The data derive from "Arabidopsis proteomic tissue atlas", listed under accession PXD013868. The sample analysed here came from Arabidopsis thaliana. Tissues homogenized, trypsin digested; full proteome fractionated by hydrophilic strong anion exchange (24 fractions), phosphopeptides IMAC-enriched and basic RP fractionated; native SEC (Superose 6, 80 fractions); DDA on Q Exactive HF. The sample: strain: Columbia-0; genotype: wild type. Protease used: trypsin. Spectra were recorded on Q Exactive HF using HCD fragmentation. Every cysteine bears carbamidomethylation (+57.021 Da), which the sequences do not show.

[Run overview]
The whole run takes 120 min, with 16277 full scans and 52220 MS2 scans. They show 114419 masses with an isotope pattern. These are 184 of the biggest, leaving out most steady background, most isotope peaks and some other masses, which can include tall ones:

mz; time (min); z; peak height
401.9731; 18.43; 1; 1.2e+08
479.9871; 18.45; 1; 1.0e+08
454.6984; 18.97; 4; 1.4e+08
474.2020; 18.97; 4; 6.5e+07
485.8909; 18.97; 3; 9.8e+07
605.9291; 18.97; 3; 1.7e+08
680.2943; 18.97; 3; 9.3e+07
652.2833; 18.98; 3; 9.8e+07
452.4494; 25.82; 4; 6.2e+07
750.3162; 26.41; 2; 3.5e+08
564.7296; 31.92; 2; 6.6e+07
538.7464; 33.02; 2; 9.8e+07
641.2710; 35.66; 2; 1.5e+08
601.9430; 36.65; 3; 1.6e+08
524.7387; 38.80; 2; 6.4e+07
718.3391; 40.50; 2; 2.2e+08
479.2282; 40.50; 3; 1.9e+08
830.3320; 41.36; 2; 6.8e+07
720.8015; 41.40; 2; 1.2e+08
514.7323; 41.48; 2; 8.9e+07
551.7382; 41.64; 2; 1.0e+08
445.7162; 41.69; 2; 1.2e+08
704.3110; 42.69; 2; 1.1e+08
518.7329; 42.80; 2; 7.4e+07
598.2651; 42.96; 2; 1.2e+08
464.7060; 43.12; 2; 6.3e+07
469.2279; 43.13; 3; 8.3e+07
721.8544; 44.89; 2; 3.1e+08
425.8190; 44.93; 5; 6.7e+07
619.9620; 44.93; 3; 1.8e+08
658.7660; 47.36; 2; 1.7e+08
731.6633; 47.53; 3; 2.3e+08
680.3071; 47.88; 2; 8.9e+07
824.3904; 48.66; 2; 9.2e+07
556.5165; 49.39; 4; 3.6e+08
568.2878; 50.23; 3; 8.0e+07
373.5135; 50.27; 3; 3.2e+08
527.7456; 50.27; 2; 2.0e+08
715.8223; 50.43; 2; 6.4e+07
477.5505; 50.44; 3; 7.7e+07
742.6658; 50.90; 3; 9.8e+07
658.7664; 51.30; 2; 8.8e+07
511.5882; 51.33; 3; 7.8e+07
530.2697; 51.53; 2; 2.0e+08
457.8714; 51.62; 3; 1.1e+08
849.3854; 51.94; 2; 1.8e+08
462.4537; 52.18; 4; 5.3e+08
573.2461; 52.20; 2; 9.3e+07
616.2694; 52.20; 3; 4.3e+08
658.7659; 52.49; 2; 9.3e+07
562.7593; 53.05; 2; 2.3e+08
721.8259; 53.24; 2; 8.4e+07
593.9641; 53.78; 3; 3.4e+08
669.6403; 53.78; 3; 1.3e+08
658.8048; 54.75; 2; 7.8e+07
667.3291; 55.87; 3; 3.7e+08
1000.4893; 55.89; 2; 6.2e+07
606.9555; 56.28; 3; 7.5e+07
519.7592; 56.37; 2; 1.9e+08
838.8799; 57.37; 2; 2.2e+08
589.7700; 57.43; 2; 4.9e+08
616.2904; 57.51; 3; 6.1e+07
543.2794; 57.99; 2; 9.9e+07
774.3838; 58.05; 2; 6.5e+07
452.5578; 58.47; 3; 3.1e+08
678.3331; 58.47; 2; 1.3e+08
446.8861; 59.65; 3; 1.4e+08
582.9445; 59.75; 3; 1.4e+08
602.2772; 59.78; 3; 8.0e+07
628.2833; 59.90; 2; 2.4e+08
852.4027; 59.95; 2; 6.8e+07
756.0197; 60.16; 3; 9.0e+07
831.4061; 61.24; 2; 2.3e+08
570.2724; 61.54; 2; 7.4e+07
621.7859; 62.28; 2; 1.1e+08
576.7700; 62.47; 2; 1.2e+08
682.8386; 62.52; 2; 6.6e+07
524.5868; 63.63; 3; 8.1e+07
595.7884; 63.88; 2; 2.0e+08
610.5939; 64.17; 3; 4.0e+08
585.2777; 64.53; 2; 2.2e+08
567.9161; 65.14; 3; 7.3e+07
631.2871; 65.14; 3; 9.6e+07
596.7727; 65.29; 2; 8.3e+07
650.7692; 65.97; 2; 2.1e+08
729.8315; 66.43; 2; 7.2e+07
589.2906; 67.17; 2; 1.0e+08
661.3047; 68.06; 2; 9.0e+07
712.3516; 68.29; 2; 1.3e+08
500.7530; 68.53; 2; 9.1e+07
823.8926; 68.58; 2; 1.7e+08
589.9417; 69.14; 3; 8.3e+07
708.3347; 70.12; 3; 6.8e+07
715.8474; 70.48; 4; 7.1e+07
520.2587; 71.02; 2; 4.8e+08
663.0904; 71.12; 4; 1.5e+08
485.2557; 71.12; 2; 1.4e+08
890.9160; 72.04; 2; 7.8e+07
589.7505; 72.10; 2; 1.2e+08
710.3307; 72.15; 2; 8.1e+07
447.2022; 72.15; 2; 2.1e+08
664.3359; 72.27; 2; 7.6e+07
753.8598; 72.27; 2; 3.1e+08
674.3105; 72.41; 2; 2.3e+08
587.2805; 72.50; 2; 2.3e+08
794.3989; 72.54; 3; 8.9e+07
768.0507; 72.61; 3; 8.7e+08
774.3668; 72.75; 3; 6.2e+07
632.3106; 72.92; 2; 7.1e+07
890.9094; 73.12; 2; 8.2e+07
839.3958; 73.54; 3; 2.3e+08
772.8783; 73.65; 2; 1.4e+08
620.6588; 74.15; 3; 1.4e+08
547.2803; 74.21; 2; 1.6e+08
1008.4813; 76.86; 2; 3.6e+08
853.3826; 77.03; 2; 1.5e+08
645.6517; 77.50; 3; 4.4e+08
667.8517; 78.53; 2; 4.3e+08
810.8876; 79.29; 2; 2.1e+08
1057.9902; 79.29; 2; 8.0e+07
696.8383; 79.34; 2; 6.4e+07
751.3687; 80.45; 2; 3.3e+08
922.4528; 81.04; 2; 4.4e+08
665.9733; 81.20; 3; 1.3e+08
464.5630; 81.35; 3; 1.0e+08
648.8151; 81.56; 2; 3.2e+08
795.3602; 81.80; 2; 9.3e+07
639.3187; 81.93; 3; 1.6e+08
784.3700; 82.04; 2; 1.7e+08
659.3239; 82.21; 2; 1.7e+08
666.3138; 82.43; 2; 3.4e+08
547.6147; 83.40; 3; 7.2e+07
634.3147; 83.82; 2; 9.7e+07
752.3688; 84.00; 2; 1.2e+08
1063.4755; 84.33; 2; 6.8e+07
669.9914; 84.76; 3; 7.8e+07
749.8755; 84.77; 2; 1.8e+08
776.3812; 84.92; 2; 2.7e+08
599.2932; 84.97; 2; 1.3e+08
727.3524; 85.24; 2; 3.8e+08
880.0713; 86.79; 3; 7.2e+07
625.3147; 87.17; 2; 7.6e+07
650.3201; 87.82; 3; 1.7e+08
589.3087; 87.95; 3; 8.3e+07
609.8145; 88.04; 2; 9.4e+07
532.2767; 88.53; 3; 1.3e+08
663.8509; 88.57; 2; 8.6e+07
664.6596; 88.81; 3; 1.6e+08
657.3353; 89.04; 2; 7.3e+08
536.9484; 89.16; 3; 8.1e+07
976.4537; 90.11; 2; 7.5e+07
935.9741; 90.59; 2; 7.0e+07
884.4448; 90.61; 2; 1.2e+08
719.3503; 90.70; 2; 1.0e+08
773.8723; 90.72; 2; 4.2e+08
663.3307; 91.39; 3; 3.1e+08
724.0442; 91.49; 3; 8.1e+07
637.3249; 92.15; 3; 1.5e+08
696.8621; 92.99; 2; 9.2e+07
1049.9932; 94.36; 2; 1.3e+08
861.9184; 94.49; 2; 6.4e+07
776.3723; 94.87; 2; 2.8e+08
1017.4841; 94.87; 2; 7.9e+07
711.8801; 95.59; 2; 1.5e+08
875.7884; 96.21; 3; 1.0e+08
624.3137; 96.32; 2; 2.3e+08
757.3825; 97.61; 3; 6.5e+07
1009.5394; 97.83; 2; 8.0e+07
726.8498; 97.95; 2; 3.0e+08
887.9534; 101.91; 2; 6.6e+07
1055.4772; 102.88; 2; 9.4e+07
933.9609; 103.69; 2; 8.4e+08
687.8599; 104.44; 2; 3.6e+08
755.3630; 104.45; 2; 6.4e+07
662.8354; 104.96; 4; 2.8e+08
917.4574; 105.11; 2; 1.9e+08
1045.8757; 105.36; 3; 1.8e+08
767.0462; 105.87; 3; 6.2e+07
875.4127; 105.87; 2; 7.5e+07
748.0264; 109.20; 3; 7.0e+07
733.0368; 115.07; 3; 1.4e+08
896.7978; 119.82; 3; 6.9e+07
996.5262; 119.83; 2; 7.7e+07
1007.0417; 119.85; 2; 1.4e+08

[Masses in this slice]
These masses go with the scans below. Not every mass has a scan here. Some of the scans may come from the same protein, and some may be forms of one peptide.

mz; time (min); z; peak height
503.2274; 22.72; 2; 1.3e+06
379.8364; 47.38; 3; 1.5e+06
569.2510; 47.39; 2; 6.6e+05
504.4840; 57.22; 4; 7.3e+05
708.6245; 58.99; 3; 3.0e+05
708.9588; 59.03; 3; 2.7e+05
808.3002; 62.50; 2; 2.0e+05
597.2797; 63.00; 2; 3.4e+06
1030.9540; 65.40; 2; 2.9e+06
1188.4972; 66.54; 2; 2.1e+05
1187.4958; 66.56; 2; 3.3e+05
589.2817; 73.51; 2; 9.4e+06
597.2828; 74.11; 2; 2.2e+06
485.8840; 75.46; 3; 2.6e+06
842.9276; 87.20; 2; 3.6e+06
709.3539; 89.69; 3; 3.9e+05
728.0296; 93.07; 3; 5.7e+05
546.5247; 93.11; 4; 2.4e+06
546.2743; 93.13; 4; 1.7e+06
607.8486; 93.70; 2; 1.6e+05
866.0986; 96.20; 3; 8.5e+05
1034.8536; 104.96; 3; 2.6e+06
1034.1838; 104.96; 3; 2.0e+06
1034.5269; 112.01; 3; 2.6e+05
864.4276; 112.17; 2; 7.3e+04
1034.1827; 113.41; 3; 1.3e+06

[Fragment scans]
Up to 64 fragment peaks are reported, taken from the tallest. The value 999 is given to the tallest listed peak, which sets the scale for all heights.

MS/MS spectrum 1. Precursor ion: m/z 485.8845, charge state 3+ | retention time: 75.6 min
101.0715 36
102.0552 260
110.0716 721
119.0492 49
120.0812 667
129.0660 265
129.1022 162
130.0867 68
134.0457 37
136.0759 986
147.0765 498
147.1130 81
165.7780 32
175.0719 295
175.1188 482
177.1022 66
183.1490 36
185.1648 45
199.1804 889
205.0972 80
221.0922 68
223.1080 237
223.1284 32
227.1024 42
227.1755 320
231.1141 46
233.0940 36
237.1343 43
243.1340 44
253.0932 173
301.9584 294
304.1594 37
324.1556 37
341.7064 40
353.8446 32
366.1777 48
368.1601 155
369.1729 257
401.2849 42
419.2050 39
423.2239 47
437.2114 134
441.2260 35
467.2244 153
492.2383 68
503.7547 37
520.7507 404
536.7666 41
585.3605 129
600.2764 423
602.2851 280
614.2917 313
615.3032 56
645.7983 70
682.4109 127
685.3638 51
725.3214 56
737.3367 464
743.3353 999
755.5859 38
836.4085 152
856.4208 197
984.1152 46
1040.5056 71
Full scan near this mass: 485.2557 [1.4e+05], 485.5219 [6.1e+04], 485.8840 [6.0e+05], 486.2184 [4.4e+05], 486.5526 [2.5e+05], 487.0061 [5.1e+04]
Assigned peaks: no ion series assigned
Sequence: unassigned

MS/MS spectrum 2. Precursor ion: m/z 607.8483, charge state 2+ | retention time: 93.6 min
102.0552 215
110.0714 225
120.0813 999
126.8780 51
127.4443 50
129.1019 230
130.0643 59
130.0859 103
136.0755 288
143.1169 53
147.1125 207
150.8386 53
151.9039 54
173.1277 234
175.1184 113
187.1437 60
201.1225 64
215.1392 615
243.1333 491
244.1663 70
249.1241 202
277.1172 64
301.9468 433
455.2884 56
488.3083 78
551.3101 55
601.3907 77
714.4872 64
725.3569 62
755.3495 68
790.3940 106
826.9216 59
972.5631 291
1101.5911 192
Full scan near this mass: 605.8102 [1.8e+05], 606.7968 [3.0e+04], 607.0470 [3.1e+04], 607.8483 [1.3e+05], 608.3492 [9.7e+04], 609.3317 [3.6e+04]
Assigned peaks:
ion	m/z
y1 +K	147.1125
y4 +ELV	488.3083
y5 +L	601.3907
y8 +EEI	972.5631
y9 +E	1101.5911
y9 2+	551.3101
b2 +IE	243.1333
y1-H2O	129.1019
y1-NH3	130.0859
a2	215.1392
internal LELV	455.2884
E immonium	102.0552
Sequence: IEEEILELVK 99%

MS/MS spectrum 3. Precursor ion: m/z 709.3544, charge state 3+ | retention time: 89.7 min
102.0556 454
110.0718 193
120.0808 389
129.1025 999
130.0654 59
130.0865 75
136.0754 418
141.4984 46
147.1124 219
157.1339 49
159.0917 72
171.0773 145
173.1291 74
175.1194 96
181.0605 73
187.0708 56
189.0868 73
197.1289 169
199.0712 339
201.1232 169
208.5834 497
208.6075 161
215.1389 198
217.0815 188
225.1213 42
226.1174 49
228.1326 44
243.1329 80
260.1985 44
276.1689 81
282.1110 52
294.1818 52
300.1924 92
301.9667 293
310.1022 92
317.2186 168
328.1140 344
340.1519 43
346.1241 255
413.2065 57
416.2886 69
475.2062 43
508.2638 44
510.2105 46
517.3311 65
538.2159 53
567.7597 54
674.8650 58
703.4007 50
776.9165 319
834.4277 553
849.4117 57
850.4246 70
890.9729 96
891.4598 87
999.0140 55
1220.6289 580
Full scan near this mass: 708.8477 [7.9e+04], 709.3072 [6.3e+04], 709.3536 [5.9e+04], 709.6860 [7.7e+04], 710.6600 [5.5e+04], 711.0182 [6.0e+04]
Assigned peaks:
ion	m/z
y1 +K	147.1124
y2 +I	260.1985
y3 +G	317.2186
y4 +V	416.2886
y5 +T	517.3311
y6 +W	703.4007
y10	1220.6289
y11 2+ +K	674.8650
y13 2+ +GF	776.9165
y14 2+ +D	834.4277
y15 2+ +I	890.9729
y17 2+ +SE	999.0140
b2 +ES	217.0815
b3 +E	346.1241
y1-H2O	129.1025
y1-NH3	130.0865
y3-NH3	300.1924
b2-H2O	199.0712
b3-H2O	328.1140
a1	102.0556
a2	189.0868
internal TV-CO	173.1291
internal TV	201.1232
internal EI-CO	215.1389
internal EI-H2O	225.1213
internal PQ	226.1174
internal EI	243.1329
internal FK	276.1689
F immonium	120.0808
Y immonium	136.0754
W immonium	159.0917
Sequence: ESEIDGFKPQEYWTVGIK 99%

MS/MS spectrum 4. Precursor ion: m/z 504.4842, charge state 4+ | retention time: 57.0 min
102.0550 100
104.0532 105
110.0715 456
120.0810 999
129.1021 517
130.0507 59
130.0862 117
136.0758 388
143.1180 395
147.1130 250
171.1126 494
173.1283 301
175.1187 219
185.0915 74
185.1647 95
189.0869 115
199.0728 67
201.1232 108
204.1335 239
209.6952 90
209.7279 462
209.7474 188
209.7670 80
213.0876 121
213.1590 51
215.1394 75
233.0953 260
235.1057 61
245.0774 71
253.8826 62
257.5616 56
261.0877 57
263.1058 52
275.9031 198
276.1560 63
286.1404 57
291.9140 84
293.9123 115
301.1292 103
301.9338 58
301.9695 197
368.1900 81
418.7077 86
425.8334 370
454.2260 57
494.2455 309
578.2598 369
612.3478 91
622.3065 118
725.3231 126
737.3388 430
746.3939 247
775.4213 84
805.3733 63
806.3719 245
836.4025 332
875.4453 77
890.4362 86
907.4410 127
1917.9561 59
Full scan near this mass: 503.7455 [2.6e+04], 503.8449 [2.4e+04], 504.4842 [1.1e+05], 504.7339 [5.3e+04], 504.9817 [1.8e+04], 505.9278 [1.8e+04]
Assigned peaks:
ion	m/z
y1 +K	147.1130
y6	612.3478
y7 +Y	775.4213
y8 +D	890.4362
y9 2+ +P	494.2455
b4	578.2598
b5 +F	725.3231
y1-H2O	129.1021
y1-NH3	130.0862
y4-NH3 2+	201.1232
a1	102.0550
internal TSP	286.1404
H immonium	110.0715
F immonium	120.0810
Y immonium	136.0758
Sequence: EREYFDTSPDYGHLASK 90%

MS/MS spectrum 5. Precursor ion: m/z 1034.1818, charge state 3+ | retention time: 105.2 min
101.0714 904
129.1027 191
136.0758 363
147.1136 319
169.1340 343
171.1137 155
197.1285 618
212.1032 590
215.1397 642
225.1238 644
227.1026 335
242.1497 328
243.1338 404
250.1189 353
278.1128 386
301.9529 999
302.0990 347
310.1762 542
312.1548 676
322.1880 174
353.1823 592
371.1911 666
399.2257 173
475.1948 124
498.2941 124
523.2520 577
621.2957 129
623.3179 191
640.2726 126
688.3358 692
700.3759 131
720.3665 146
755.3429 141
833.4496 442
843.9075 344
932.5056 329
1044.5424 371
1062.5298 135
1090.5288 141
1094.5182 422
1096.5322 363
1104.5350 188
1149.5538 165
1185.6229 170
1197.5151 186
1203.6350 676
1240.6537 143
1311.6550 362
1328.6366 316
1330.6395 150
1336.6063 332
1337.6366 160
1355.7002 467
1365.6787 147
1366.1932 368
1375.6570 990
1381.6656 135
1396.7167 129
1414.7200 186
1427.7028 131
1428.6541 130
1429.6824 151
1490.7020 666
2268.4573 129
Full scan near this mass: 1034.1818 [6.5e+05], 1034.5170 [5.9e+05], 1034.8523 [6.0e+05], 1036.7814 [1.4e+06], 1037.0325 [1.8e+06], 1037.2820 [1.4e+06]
Assigned peaks:
ion	m/z
y1 +K	147.1136
y2 +Y	310.1762
y8	1062.5298
y9 +S	1149.5538
y11 +PE	1375.6570
y11 2+	688.3358
y12 +D	1490.7020
y14 2+ +PV	843.9075
y24 2+	1365.6787
y25 2+ +Q	1429.6824
b2 +EL	243.1338
b3 +Q	371.1911
b11	1203.6350
b13 +PN	1414.7200
y1-H2O	129.1027
y8-NH3 2+	523.2520
y11-CH4SO	1311.6550
b2-H2O	225.1238
b3-H2O	353.1823
b11-H2O	1185.6229
b13-H2O	1396.7167
b24-H2O 2+	1337.6366
a2	215.1397
internal PV-CO	169.1340
internal PV	197.1285
internal PN	212.1032
internal PE	227.1026
internal LQ	242.1497
internal PVD	312.1548
internal PSLEGH	621.2957
Q immonium	101.0714
Y immonium	136.0758
Sequence: ELQPSLEGHVLPNPVDPESYMVM(+15.99)LVYK 50% or ELQPSLEGHVLPNPVDPESYM(+15.99)VMLVYK 40%
Positional isomers that this scan does not fully resolve.

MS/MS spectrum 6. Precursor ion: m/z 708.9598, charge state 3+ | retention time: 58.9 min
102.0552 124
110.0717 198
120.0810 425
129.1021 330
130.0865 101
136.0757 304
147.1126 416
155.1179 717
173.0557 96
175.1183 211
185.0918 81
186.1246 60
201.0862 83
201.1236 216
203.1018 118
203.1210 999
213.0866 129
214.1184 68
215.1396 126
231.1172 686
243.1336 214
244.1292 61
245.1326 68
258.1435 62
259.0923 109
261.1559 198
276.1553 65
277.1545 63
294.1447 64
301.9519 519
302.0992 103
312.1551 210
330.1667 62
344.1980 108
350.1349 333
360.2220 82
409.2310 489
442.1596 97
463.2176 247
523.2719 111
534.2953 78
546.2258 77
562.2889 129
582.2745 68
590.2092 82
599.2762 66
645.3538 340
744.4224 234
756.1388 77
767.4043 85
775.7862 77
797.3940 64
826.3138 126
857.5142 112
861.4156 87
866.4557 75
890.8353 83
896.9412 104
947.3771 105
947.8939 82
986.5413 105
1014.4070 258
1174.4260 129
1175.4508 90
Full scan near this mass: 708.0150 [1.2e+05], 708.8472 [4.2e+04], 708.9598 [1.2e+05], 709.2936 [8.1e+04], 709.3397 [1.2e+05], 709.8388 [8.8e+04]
Assigned peaks:
ion	m/z
y1 +R	175.1183
y3 +PH	409.2310
y4 +N	523.2719
y8	1014.4070
y9 +C	1174.4260
y12 2+ +NDF	775.7862
y13 2+ +T	826.3138
y14 2+ +E	890.8353
y15 2+ +L	947.3771
b2 +VM	231.1172
b3 +L	344.1980
a2	203.1210
E immonium	102.0552
H immonium	110.0717
F immonium	120.0810
Sequence: VMLETNDFCSDECNPHR picked at isotope +1 99%

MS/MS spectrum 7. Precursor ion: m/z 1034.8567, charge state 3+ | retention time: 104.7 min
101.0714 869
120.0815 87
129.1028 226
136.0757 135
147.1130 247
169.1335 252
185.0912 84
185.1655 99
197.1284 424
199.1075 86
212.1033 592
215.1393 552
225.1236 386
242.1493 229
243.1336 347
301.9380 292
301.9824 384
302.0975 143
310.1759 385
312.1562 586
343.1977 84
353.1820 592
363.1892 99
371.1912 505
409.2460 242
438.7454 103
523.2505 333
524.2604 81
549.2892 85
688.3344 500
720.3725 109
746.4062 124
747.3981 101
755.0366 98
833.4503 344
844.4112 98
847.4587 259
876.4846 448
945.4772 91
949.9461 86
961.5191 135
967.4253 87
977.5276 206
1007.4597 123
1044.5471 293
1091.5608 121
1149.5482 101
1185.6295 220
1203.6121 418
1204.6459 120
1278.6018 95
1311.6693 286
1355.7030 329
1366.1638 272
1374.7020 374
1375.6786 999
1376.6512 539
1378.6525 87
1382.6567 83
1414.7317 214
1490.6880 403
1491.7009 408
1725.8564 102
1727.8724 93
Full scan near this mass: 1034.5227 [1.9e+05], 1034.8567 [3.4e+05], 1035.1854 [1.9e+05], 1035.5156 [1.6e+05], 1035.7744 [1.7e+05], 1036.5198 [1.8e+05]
Assigned peaks:
ion	m/z
y1 +K	147.1130
y2 +Y	310.1759
y3 +V	409.2460
y10	1278.6018
y11 +P	1375.6786
y11 2+	688.3344
y12 +D	1490.6880
b2 +EL	243.1336
b3 +Q	371.1912
b13	1414.7317
b16 +PVD	1725.8564
y1-H2O	129.1028
y8-NH3 2+	523.2505
y11-CH4SO	1311.6693
b2-H2O	225.1236
b3-H2O	353.1820
b11-H2O	1185.6295
b14-H2O 2+	747.3981
a2	215.1393
a3	343.1977
internal PVD	312.1562
Q immonium	101.0714
Y immonium	136.0757
y12 M+1	1491.7009
Sequence: ELQPSLEGHVLPNPVDPESYM(+15.99)VMLVYK picked at isotope +2 50% or ELQPSLEGHVLPNPVDPESYMVM(+15.99)LVYK picked at isotope +2 35%
Positional isomers that this scan does not fully resolve.

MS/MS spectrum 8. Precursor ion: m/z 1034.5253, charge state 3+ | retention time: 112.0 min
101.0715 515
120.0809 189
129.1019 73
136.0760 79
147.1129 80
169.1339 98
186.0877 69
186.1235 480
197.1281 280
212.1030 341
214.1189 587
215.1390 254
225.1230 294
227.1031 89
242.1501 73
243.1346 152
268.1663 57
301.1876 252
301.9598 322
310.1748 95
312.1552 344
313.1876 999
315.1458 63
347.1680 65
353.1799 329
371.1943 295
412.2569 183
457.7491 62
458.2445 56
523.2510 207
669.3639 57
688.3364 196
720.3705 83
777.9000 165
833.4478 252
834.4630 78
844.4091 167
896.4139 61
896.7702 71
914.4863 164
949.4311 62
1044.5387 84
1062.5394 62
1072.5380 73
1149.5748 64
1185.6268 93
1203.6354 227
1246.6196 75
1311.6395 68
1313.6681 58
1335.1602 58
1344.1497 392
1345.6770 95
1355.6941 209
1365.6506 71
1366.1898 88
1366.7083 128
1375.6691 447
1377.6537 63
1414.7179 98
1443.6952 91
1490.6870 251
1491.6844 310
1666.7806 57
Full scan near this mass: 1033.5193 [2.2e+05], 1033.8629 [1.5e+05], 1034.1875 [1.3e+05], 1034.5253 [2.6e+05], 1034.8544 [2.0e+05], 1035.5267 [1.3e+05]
Assigned peaks:
ion	m/z
y1 +K	147.1129
y2 +Y	310.1748
y5 +M(+15.99)LV	669.3639
y8 +YMV	1062.5394
y9 +S	1149.5748
y11 +PE	1375.6691
y11 2+	688.3364
y12 +D	1490.6870
b2 +EL	243.1346
b3 +Q	371.1943
b11	1203.6354
b13 +PN	1414.7179
y1-H2O	129.1019
y8-NH3 2+	523.2510
b2-H2O	225.1230
b3-H2O	353.1799
b10-H2O	1072.5380
b11-H2O	1185.6268
a2	215.1390
internal PVD	312.1552
Q immonium	101.0715
Y immonium	136.0760
y12 M+1	1491.6844
Sequence: ELQPSLEGHVLPNPVDPESYMVM(+15.99)LVYK picked at isotope +1 85%

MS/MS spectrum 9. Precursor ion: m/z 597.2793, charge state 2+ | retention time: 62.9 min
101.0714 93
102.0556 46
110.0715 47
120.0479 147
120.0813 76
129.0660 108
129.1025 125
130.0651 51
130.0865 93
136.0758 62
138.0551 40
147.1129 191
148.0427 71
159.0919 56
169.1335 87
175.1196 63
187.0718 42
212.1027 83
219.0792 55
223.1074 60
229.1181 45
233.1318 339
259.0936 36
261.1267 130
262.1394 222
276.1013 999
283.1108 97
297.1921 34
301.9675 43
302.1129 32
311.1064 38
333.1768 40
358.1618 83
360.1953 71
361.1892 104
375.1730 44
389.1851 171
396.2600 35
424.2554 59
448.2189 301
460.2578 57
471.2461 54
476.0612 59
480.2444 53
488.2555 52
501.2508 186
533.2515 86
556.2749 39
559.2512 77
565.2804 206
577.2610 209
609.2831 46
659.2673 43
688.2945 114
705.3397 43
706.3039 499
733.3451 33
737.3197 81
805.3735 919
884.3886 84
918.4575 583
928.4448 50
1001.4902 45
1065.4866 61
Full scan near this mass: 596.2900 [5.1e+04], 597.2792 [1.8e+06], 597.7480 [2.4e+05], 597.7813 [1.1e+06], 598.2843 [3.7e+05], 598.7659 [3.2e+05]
Assigned peaks:
ion	m/z
y1 +K	147.1129
y2 +D	262.1394
y3 +W	448.2189
y4 +E	577.2610
y5 +E	706.3039
y6 +V	805.3735
y7 +I	918.4575
y8 +M(+15.99)	1065.4866
y8 2+	533.2515
b2 +GA	129.0660
b3 +M(+15.99)	276.1013
b4 +I	389.1851
b5 +V	488.2555
y1-H2O	129.1025
y1-NH3	130.0865
y4-H2O	559.2512
y5-H2O	688.2945
y8-CH4SO	1001.4902
y8-CH4SO 2+	501.2508
b3-CH4SO	212.1027
b5-CH4SO	424.2554
a2	101.0714
a4	361.1892
a5	460.2578
p-CH4SO 2+	565.2804
internal AM(+15.99)	219.0792
internal VE	229.1181
internal M(+15.99)I-CO	233.1318
internal EE	259.0936
internal M(+15.99)I	261.1267
internal WD	302.1129
internal VEE	358.1618
internal M(+15.99)IV	360.1953
internal IVEE	471.2461
E immonium	102.0556
W immonium	159.0919
Sequence: GAM(+15.99)IVEEWDK 99%

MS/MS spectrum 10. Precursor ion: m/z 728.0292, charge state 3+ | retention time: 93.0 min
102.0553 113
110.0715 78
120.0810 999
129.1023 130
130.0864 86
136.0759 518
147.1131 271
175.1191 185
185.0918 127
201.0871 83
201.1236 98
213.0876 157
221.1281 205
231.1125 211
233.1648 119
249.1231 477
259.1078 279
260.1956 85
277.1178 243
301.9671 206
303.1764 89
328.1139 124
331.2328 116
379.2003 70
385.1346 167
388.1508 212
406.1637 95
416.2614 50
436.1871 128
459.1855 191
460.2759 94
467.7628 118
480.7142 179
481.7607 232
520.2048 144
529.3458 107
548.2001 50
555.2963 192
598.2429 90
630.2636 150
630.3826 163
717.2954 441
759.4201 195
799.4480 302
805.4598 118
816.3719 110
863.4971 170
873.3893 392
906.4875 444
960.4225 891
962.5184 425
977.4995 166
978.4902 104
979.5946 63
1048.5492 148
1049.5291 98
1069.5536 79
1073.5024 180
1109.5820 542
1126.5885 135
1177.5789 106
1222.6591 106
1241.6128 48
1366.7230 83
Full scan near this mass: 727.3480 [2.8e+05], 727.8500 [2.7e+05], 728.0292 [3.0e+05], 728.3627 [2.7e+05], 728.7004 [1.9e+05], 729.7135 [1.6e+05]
Assigned peaks:
ion	m/z
y1 +K	147.1131
y3 +CE	436.1871
y5 +GH	630.2636
y6 +S	717.2954
y7 +V	816.3719
y8 +G	873.3893
y9 +S	960.4225
y9 2+	480.7142
y10 +I	1073.5024
y17 2+	977.4995
b7	799.4480
b8 +Y	962.5184
b8 2+	481.7607
b9 +F	1109.5820
b9 2+	555.2963
b10 +I	1222.6591
b12 +SG	1366.7230
y1-H2O	129.1023
y1-NH3	130.0864
a2	201.1236
E immonium	102.0553
H immonium	110.0715
F immonium	120.0810
Y immonium	136.0759
Sequence: LDRPGLFYFISGVSGHCEK 99%

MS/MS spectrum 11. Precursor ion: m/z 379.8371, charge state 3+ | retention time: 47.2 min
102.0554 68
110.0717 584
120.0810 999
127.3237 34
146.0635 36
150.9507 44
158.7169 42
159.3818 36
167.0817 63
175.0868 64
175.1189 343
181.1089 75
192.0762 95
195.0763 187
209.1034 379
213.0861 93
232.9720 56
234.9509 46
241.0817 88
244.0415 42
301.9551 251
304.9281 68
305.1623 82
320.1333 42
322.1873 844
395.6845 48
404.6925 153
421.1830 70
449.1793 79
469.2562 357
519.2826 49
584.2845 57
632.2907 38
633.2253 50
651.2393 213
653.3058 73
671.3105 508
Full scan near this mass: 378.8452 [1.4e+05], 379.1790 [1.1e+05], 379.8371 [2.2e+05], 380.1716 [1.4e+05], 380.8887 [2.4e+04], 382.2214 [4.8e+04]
Assigned peaks:
ion	m/z
y1 +R	175.1189
y2 +F	322.1873
y3 +F	469.2562
y4 +D	584.2845
y5 +S	671.3105
y6 2+ +H	404.6925
y2-NH3	305.1623
y5-H2O	653.3058
y6-H2O 2+	395.6845
b2-H2O	241.0817
b4-H2O	449.1793
b6-H2O	651.2393
a1	102.0554
internal AH-CO	181.1089
internal AH	209.1034
H immonium	110.0717
F immonium	120.0810
Sequence: EEAHSDFFR 99%

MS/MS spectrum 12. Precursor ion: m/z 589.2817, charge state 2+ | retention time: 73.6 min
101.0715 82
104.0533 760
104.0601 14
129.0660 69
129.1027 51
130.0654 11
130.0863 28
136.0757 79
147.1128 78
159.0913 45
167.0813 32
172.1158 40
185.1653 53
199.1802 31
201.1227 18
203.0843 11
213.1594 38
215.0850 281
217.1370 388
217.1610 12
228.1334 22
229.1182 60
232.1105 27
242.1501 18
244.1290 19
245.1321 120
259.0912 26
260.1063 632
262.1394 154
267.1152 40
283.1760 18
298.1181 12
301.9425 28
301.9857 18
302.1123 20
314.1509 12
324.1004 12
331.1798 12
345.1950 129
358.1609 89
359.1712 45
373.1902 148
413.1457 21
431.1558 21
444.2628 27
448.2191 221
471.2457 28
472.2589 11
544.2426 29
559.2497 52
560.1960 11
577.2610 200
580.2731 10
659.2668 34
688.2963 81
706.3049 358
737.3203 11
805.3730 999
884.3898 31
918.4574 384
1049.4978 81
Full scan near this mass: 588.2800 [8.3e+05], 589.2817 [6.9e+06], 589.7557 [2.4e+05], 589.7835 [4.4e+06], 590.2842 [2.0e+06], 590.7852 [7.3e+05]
Compared with scan 9, this peptide measures about 16.00 Da lighter. The peaks in common include scan 9's b2, y1, y2, y3, y4, y5, y6 and y7. Moved by the same mass: that scan's b3 to 260.1063, b4 to 373.1902, b5 to 472.2589, y8 to 1049.4978.
Assigned peaks:
ion	m/z
y1 +K	147.1128
y2 +D	262.1394
y3 +W	448.2191
y4 +E	577.2610
y5 +E	706.3049
y6 +V	805.3730
y7 +I	918.4574
y8 +M	1049.4978
b2 +GA	129.0660
b3 +M	260.1063
b4 +I	373.1902
b5 +V	472.2589
y1-H2O	129.1027
y1-NH3	130.0863
y2-H2O	244.1290
y4-H2O	559.2497
y5-H2O	688.2963
a2	101.0715
a3	232.1105
a4	345.1950
a5	444.2628
p-H2O 2+	580.2731
internal IV-CO	185.1653
internal VE-CO	201.1227
internal AM	203.0843
internal IV	213.1594
internal MI-CO	217.1370
internal VE	229.1182
internal MI	245.1321
internal EE	259.0912
internal WD	302.1123
internal VEE	358.1609
internal EWD-H2O	413.1457
internal EWD	431.1558
internal IVEE	471.2457
internal VEEW	544.2426
internal EEWD	560.1960
M immonium	104.0533
W immonium	159.0913
Sequence: GAMIVEEWDK 99%

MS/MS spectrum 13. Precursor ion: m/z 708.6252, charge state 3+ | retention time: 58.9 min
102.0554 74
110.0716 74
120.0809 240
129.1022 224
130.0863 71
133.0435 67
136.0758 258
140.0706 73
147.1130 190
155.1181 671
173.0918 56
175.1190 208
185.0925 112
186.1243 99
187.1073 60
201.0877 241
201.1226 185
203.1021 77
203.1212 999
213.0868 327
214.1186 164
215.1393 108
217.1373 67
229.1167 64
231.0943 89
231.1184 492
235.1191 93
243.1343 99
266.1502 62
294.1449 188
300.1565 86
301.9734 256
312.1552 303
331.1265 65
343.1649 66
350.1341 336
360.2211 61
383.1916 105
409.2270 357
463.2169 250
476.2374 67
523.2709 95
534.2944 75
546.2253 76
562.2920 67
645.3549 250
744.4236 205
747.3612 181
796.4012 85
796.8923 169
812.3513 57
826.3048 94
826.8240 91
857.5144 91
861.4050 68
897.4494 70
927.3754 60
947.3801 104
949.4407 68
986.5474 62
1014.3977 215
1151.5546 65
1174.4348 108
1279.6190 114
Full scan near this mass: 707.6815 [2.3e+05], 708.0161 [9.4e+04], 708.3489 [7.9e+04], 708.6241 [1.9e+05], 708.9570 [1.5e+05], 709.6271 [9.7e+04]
Assigned peaks:
ion	m/z
y1 +R	175.1190
y3 +PH	409.2270
y4 +N	523.2709
y6 +EC	812.3513
y7 +D	927.3754
y8 +S	1014.3977
y9 +C	1174.4348
y13 2+	826.3048
y15 2+ +LE	947.3801
b2 +VM	231.1184
a2	203.1212
internal TND	331.1265
E immonium	102.0554
H immonium	110.0716
F immonium	120.0809
C(cam) immonium	133.0435
Sequence: VMLETNDFCSDECNPHR 99%

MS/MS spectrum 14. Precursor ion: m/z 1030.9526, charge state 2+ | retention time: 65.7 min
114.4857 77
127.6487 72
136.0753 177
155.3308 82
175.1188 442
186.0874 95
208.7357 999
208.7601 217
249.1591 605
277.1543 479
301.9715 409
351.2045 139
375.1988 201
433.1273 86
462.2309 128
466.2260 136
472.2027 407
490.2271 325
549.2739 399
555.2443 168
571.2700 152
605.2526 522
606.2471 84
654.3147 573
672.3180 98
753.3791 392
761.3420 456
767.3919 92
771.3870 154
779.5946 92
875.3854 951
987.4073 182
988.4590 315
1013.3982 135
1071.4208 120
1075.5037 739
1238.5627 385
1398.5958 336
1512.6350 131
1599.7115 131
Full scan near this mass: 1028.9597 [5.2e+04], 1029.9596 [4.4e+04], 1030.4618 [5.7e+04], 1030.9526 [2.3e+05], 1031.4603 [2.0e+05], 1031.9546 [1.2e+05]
Assigned peaks:
ion	m/z
y1 +R	175.1188
y3 +AE	375.1988
y4 +D	490.2271
y5 +D	605.2526
y7 +GV	761.3420
y8 +N	875.3854
y10 +SI	1075.5037
y11 +Y	1238.5627
y12 +C	1398.5958
y13 +N	1512.6350
b2 +YL	277.1543
b4 +GQ	462.2309
a2	249.1591
internal GQ	186.0874
Y immonium	136.0753
Sequence: YLGQSNCYSINGVDDAER 99%

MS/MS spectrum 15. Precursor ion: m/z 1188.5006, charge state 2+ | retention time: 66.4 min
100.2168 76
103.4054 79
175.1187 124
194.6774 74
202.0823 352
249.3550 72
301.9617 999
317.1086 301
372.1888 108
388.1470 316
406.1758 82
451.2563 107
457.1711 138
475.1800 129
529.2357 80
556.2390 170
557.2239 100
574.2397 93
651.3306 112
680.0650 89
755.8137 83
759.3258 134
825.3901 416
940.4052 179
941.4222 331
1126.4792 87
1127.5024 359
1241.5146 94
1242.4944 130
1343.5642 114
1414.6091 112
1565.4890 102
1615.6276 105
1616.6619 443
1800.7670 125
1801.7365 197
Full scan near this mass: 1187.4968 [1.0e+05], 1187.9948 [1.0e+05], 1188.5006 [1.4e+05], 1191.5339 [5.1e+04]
Assigned peaks:
ion	m/z
y1 +R	175.1187
y5	651.3306
y7 +SS	825.3901
y8 +D	940.4052
y9 +W	1126.4792
y10 +D	1241.5146
y16	1800.7670
b2 +NS	202.0823
b3 +D	317.1086
b4 +A	388.1470
b5 +S	475.1800
b6 +V	574.2397
b8 +NA	759.3258
y13-H2O 2+	755.8137
y17-H2O 2+	941.4222
b5-H2O	457.1711
b6-H2O	556.2390
b6-NH3	557.2239
internal ASVN	372.1888
Sequence: NSDASVNASDATDWDSSSNQFR picked at isotope +2 99%

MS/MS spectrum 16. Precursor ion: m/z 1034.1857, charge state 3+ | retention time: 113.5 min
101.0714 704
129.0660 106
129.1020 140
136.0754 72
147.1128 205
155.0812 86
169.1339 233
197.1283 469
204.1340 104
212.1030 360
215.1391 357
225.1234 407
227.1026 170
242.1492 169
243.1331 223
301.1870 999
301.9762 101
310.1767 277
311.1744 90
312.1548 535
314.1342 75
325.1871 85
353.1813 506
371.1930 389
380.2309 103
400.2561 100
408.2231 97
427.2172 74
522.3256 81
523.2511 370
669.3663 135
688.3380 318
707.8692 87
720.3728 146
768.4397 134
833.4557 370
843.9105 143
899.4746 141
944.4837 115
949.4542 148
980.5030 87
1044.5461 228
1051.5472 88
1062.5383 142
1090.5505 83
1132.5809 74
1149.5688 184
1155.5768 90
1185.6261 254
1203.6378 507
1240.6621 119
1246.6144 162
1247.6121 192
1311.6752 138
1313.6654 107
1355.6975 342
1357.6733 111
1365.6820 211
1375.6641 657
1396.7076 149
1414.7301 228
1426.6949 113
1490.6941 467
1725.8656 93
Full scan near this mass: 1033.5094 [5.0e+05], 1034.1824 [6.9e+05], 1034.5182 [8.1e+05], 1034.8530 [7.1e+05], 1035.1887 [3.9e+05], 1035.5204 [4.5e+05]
Assigned peaks:
ion	m/z
y1 +K	147.1128
y2 +Y	310.1767
y4 +LV	522.3256
y5 +M(+15.99)	669.3663
y6 +V	768.4397
y7 +M	899.4746
y8 +Y	1062.5383
y9 +S	1149.5688
y11 +PE	1375.6641
y11 2+	688.3380
y12 +D	1490.6941
y14 2+ +PV	843.9105
y16 2+ +PN	949.4542
y24 2+	1365.6820
b2 +EL	243.1331
b3 +Q	371.1930
b10	1090.5505
b11 +L	1203.6378
b13 +PN	1414.7301
b13 2+	707.8692
b16 +PVD	1725.8656
y1-H2O	129.1020
y11-CH4SO	1311.6752
y12-CH4SO	1426.6949
b2-H2O	225.1234
b3-H2O	353.1813
b11-H2O	1185.6261
a2	215.1391
internal PV-CO	169.1339
internal PV	197.1283
internal PN	212.1030
internal PE	227.1026
internal LQ	242.1492
internal NPV	311.1744
internal PVD	312.1548
internal PES	314.1342
internal LPN	325.1871
internal PNPV	408.2231
internal PSLE	427.2172
internal PNPVD	523.2511
Q immonium	101.0714
Y immonium	136.0754
Sequence: ELQPSLEGHVLPNPVDPESYMVM(+15.99)LVYK 99%

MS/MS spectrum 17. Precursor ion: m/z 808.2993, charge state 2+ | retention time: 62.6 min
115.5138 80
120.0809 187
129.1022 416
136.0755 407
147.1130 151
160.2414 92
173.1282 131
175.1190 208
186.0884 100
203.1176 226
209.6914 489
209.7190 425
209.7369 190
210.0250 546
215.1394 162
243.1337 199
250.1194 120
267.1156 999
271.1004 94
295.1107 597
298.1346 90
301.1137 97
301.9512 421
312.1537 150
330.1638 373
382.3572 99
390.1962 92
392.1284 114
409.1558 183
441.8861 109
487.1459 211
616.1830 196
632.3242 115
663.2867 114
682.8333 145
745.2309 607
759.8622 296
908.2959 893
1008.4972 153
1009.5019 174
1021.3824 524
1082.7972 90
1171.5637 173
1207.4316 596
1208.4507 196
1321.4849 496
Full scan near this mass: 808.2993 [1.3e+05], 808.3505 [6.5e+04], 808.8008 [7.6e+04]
Assigned peaks: no ion series assigned
Sequence: no reliable match

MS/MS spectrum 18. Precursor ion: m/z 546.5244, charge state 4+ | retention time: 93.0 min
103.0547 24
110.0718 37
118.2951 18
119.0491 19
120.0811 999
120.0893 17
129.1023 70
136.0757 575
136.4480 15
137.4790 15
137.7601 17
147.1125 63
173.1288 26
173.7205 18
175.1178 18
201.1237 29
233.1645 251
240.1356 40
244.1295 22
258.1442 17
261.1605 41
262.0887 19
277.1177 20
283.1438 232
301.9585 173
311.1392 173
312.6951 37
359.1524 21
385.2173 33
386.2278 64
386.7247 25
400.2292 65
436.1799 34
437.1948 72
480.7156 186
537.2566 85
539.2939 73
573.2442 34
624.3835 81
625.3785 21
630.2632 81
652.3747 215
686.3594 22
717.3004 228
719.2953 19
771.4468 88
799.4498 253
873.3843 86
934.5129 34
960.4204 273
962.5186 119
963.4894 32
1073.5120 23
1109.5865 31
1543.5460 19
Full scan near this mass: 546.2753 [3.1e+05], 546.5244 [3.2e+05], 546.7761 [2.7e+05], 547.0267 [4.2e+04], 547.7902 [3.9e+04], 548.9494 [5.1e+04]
Assigned peaks:
ion	m/z
y1 +K	147.1125
y3 +CE	436.1799
y4 +H	573.2442
y5 +G	630.2632
y6 +S	717.3004
y6 2+	359.1524
y8 +GV	873.3843
y8 2+	437.1948
y9 +S	960.4204
y9 2+	480.7156
y10 +I	1073.5120
y10 2+	537.2566
b3 +LDR	385.2173
b5 +PG	539.2939
b6 +L	652.3747
b7 +F	799.4498
b7 2+	400.2292
b8 +Y	962.5186
b9 +F	1109.5865
y1-H2O	129.1023
y2-H2O	258.1442
a2	201.1237
a6	624.3835
a7	771.4468
a8	934.5129
internal LF-CO	233.1645
internal SGV	244.1295
internal LF	261.1605
internal FY-CO	283.1438
internal FY	311.1392
H immonium	110.0718
F immonium	120.0811
Y immonium	136.0757
Sequence: LDRPGLFYFISGVSGHCEK picked at isotope +1 99%

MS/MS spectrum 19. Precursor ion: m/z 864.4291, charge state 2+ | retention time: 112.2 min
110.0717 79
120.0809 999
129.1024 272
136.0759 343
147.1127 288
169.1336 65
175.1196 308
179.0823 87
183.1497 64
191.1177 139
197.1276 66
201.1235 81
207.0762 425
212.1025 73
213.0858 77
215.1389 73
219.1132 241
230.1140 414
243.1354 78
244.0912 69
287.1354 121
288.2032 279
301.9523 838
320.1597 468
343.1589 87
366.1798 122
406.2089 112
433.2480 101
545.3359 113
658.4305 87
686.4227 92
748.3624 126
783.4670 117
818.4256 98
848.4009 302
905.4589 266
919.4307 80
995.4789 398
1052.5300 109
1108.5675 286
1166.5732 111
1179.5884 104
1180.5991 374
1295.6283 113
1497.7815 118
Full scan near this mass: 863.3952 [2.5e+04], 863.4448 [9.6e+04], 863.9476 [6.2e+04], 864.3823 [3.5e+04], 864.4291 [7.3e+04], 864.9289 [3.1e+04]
Assigned peaks:
ion	m/z
y1 +K	147.1127
y5	545.3359
y8 +GES	818.4256
y9 +S	905.4589
y10 +F	1052.5300
y11 +N	1166.5732
y12 +E	1295.6283
b1 +(+43.01)-Y	207.0762
b2 +I	320.1597
b3 +L	433.2480
y1-H2O	129.1024
a1	179.0823
F immonium	120.0809
Y immonium	136.0759
Sequence: (+43.01)-YILENFSGESLEGVK 90%

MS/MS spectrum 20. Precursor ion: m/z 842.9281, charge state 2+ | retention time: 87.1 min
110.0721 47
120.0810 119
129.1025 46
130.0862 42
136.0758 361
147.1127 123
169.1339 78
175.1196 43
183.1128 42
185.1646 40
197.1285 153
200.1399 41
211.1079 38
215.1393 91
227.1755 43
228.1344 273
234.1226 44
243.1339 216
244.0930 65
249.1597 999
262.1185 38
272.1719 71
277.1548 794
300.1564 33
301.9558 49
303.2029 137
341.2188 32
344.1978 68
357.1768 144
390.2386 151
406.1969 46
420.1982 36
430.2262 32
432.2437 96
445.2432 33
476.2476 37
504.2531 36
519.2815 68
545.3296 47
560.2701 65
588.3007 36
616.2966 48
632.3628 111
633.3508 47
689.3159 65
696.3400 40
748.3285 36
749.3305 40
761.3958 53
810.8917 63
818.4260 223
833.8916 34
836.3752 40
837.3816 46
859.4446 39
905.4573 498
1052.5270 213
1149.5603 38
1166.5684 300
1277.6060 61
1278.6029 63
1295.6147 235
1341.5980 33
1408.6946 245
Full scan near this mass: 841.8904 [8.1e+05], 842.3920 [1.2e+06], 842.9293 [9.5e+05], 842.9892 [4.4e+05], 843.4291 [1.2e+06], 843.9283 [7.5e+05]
Compared with scan 19, this peptide measures about 43.00 Da lighter. Shared peaks include that scan's y1, y5, y8, y9, y10, y11 and y12. Shifted by that mass: scan 19's b2 to 277.1548, b3 to 390.2386.
Assigned peaks:
ion	m/z
y1 +K	147.1127
y3 +GV	303.2029
y4 +E	432.2437
y5 +L	545.3296
y6 +S	632.3628
y8 +GE	818.4260
y9 +S	905.4573
y10 +F	1052.5270
y11 +N	1166.5684
y12 +E	1295.6147
y13 +L	1408.6946
b2 +YI	277.1548
b3 +L	390.2386
b4 +E	519.2815
y1-H2O	129.1025
y1-NH3	130.0862
y12-H2O	1277.6060
y13-NH3 2+	696.3400
b5-NH3	616.2966
a2	249.1597
internal LE-CO	215.1393
internal IL	227.1755
internal NF-CO	234.1226
internal LE	243.1339
internal EN	244.0930
internal NF	262.1185
internal LEG	300.1564
internal LEN	357.1768
F immonium	120.0810
Y immonium	136.0758
y12-H2O M+1	1278.6029
Sequence: YILENFSGESLEGVK 99%

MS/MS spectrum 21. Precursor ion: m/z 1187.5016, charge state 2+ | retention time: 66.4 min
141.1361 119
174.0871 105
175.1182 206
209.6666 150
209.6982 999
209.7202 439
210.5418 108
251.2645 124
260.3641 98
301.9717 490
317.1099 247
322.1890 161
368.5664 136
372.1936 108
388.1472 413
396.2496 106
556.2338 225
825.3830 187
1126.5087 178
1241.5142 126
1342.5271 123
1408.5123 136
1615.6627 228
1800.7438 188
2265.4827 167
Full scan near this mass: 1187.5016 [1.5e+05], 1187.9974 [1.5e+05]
Assigned peaks:
ion	m/z
y1 +R	175.1182
y2 +F	322.1890
y7	825.3830
y9 +WD	1126.5087
y10 +D	1241.5142
y14	1615.6627
y16 +NA	1800.7438
b3 +NSD	317.1099
b4 +A	388.1472
b6-H2O	556.2338
a2	174.0871
Sequence: NSDASVNASDATDWDSSSNQFR 90%

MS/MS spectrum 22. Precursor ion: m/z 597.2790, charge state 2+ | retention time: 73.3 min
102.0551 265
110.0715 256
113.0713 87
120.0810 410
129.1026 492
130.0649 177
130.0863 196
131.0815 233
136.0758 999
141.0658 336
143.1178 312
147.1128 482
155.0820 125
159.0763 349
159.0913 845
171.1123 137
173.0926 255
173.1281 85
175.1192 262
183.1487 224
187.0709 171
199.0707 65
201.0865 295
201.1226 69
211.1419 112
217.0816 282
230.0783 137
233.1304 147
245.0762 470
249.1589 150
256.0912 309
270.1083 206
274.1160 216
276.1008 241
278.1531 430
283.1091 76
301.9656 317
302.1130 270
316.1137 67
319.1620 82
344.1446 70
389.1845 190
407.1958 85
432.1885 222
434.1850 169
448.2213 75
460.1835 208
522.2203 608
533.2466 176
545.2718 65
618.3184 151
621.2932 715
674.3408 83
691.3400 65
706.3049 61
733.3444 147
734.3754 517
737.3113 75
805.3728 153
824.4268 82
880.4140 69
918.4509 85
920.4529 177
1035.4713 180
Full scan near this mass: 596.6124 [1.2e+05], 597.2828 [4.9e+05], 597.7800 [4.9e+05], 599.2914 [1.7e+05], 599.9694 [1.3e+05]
Same precursor as scan 9, but 10 min later. Recurring here: scan 9's b3, b4, y1, y3, y5, y6, y7 and y8 2+.
Assigned peaks:
ion	m/z
y1 +K	147.1128
y3 +WD	448.2213
y5 +EE	706.3049
y6 +V	805.3728
y7 +I	918.4509
y8 2+ +M(+15.99)	533.2466
b3 +GAM(+15.99)	276.1008
b4 +I	389.1845
y1-H2O	129.1026
y1-NH3	130.0863
E immonium	102.0551
W immonium	159.0913
Sequence: GAM(+15.99)IVEEWDK 99%

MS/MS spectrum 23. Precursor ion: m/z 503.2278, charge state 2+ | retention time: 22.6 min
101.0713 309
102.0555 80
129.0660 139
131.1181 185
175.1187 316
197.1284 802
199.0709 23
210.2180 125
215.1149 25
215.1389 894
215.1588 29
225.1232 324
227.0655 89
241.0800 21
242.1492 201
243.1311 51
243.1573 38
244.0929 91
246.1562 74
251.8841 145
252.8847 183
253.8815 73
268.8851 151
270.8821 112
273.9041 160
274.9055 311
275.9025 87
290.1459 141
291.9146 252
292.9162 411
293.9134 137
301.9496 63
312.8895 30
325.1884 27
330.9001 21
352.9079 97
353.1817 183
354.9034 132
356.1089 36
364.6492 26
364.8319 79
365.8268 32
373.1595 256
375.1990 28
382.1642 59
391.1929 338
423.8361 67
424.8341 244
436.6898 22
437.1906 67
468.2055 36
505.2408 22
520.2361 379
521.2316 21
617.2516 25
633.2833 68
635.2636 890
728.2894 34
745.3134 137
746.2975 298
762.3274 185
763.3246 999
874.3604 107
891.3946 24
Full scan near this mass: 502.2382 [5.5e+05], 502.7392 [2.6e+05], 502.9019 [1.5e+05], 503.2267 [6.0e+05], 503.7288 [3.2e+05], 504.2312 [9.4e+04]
Assigned peaks:
ion	m/z
y1 +R	175.1187
y2 +D	290.1459
y3 +T	391.1929
y4 +E	520.2361
y5 +D	635.2636
y6 +Q	763.3246
y6 2+	382.1642
b2 +EI	243.1311
y5-H2O	617.2516
y6-H2O	745.3134
y6-NH3	746.2975
y6-H2O 2+	373.1595
b2-H2O	225.1232
b3-H2O	353.1817
b4-H2O	468.2055
a1	102.0555
a2	215.1389
internal IQ	242.1492
internal QD	244.0929
Q immonium	101.0713
Sequence: EIQDETDR 99%

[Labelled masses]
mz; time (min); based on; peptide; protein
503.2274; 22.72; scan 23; EIQDETDR; DRP1E (or a close relative)
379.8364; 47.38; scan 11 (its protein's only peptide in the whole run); EEAHSDFFR; ISA1 (rests on one peptide)
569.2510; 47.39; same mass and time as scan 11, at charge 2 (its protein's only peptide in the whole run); EEAHSDFFR; ISA1 (rests on one peptide)
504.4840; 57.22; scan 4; EREYFDTSPDYGHLASK; DRP1E
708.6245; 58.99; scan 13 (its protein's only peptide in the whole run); VMLETNDFCSDECNPHR; Ubiquitin carboxyl-terminal hydrolase-like protein (Q8GXF7) (rests on one peptide)
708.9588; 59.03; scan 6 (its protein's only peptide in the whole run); VMLETNDFCSDECNPHR picked at isotope +1; Ubiquitin carboxyl-terminal hydrolase-like protein (Q8GXF7) (rests on one peptide)
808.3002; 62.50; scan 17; not assigned; -
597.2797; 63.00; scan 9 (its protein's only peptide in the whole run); GAM(+15.99)IVEEWDK; GLU2 (rests on one peptide)
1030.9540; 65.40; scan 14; YLGQSNCYSINGVDDAER; VIII-1
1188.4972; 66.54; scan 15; NSDASVNASDATDWDSSSNQFR picked at isotope +2; VIII-1
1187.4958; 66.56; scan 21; NSDASVNASDATDWDSSSNQFR; VIII-1
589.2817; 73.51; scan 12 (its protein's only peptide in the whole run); GAMIVEEWDK; GLU2 (rests on one peptide)
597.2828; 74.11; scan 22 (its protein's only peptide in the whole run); GAM(+15.99)IVEEWDK; GLU2 (rests on one peptide)
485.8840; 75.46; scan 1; not assigned; -
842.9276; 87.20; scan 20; YILENFSGESLEGVK; XK2
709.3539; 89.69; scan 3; ESEIDGFKPQEYWTVGIK; DNA topoisomerase (F4JRX3)
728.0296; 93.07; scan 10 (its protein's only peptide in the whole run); LDRPGLFYFISGVSGHCEK; ENODL5 (rests on one peptide)
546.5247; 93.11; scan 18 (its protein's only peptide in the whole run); LDRPGLFYFISGVSGHCEK picked at isotope +1; ENODL5 (rests on one peptide)
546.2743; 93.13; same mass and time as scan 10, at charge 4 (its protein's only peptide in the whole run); LDRPGLFYFISGVSGHCEK; ENODL5 (rests on one peptide)
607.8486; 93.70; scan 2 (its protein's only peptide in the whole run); IEEEILELVK; PURU2 (rests on one peptide)
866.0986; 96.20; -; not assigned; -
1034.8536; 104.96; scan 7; ELQPSLEGHVLPNPVDPESYM(+15.99)VMLVYK picked at isotope +2 (site uncertain); XK2
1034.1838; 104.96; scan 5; ELQPSLEGHVLPNPVDPESYMVM(+15.99)LVYK (site uncertain); XK2
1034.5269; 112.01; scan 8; ELQPSLEGHVLPNPVDPESYMVM(+15.99)LVYK picked at isotope +1; XK2
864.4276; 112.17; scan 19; (+43.01)-YILENFSGESLEGVK; XK2
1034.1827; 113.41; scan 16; ELQPSLEGHVLPNPVDPESYMVM(+15.99)LVYK; XK2

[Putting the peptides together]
- Scans 4 and 23: 2 peptides of Phragmoplastin DRP1E (DRP1E, Q9FNX5). These scans cover residues 112-119 and 267-283 of its 624 residues. 1 of the peptides could also come from a close relative.
- Scans 5, 7, 8, 16, 19 and 20: 2 peptides of Xylulose kinase 2 (XK2, Q949W8). These scans cover residues 315-341 and 397-411 of its 558 residues.
- Scans 14, 15 and 21: 2 peptides of Myosin-1 (VIII-1, Q9LHE9). These scans cover residues 377-394 and 1032-1053 of its 1166 residues.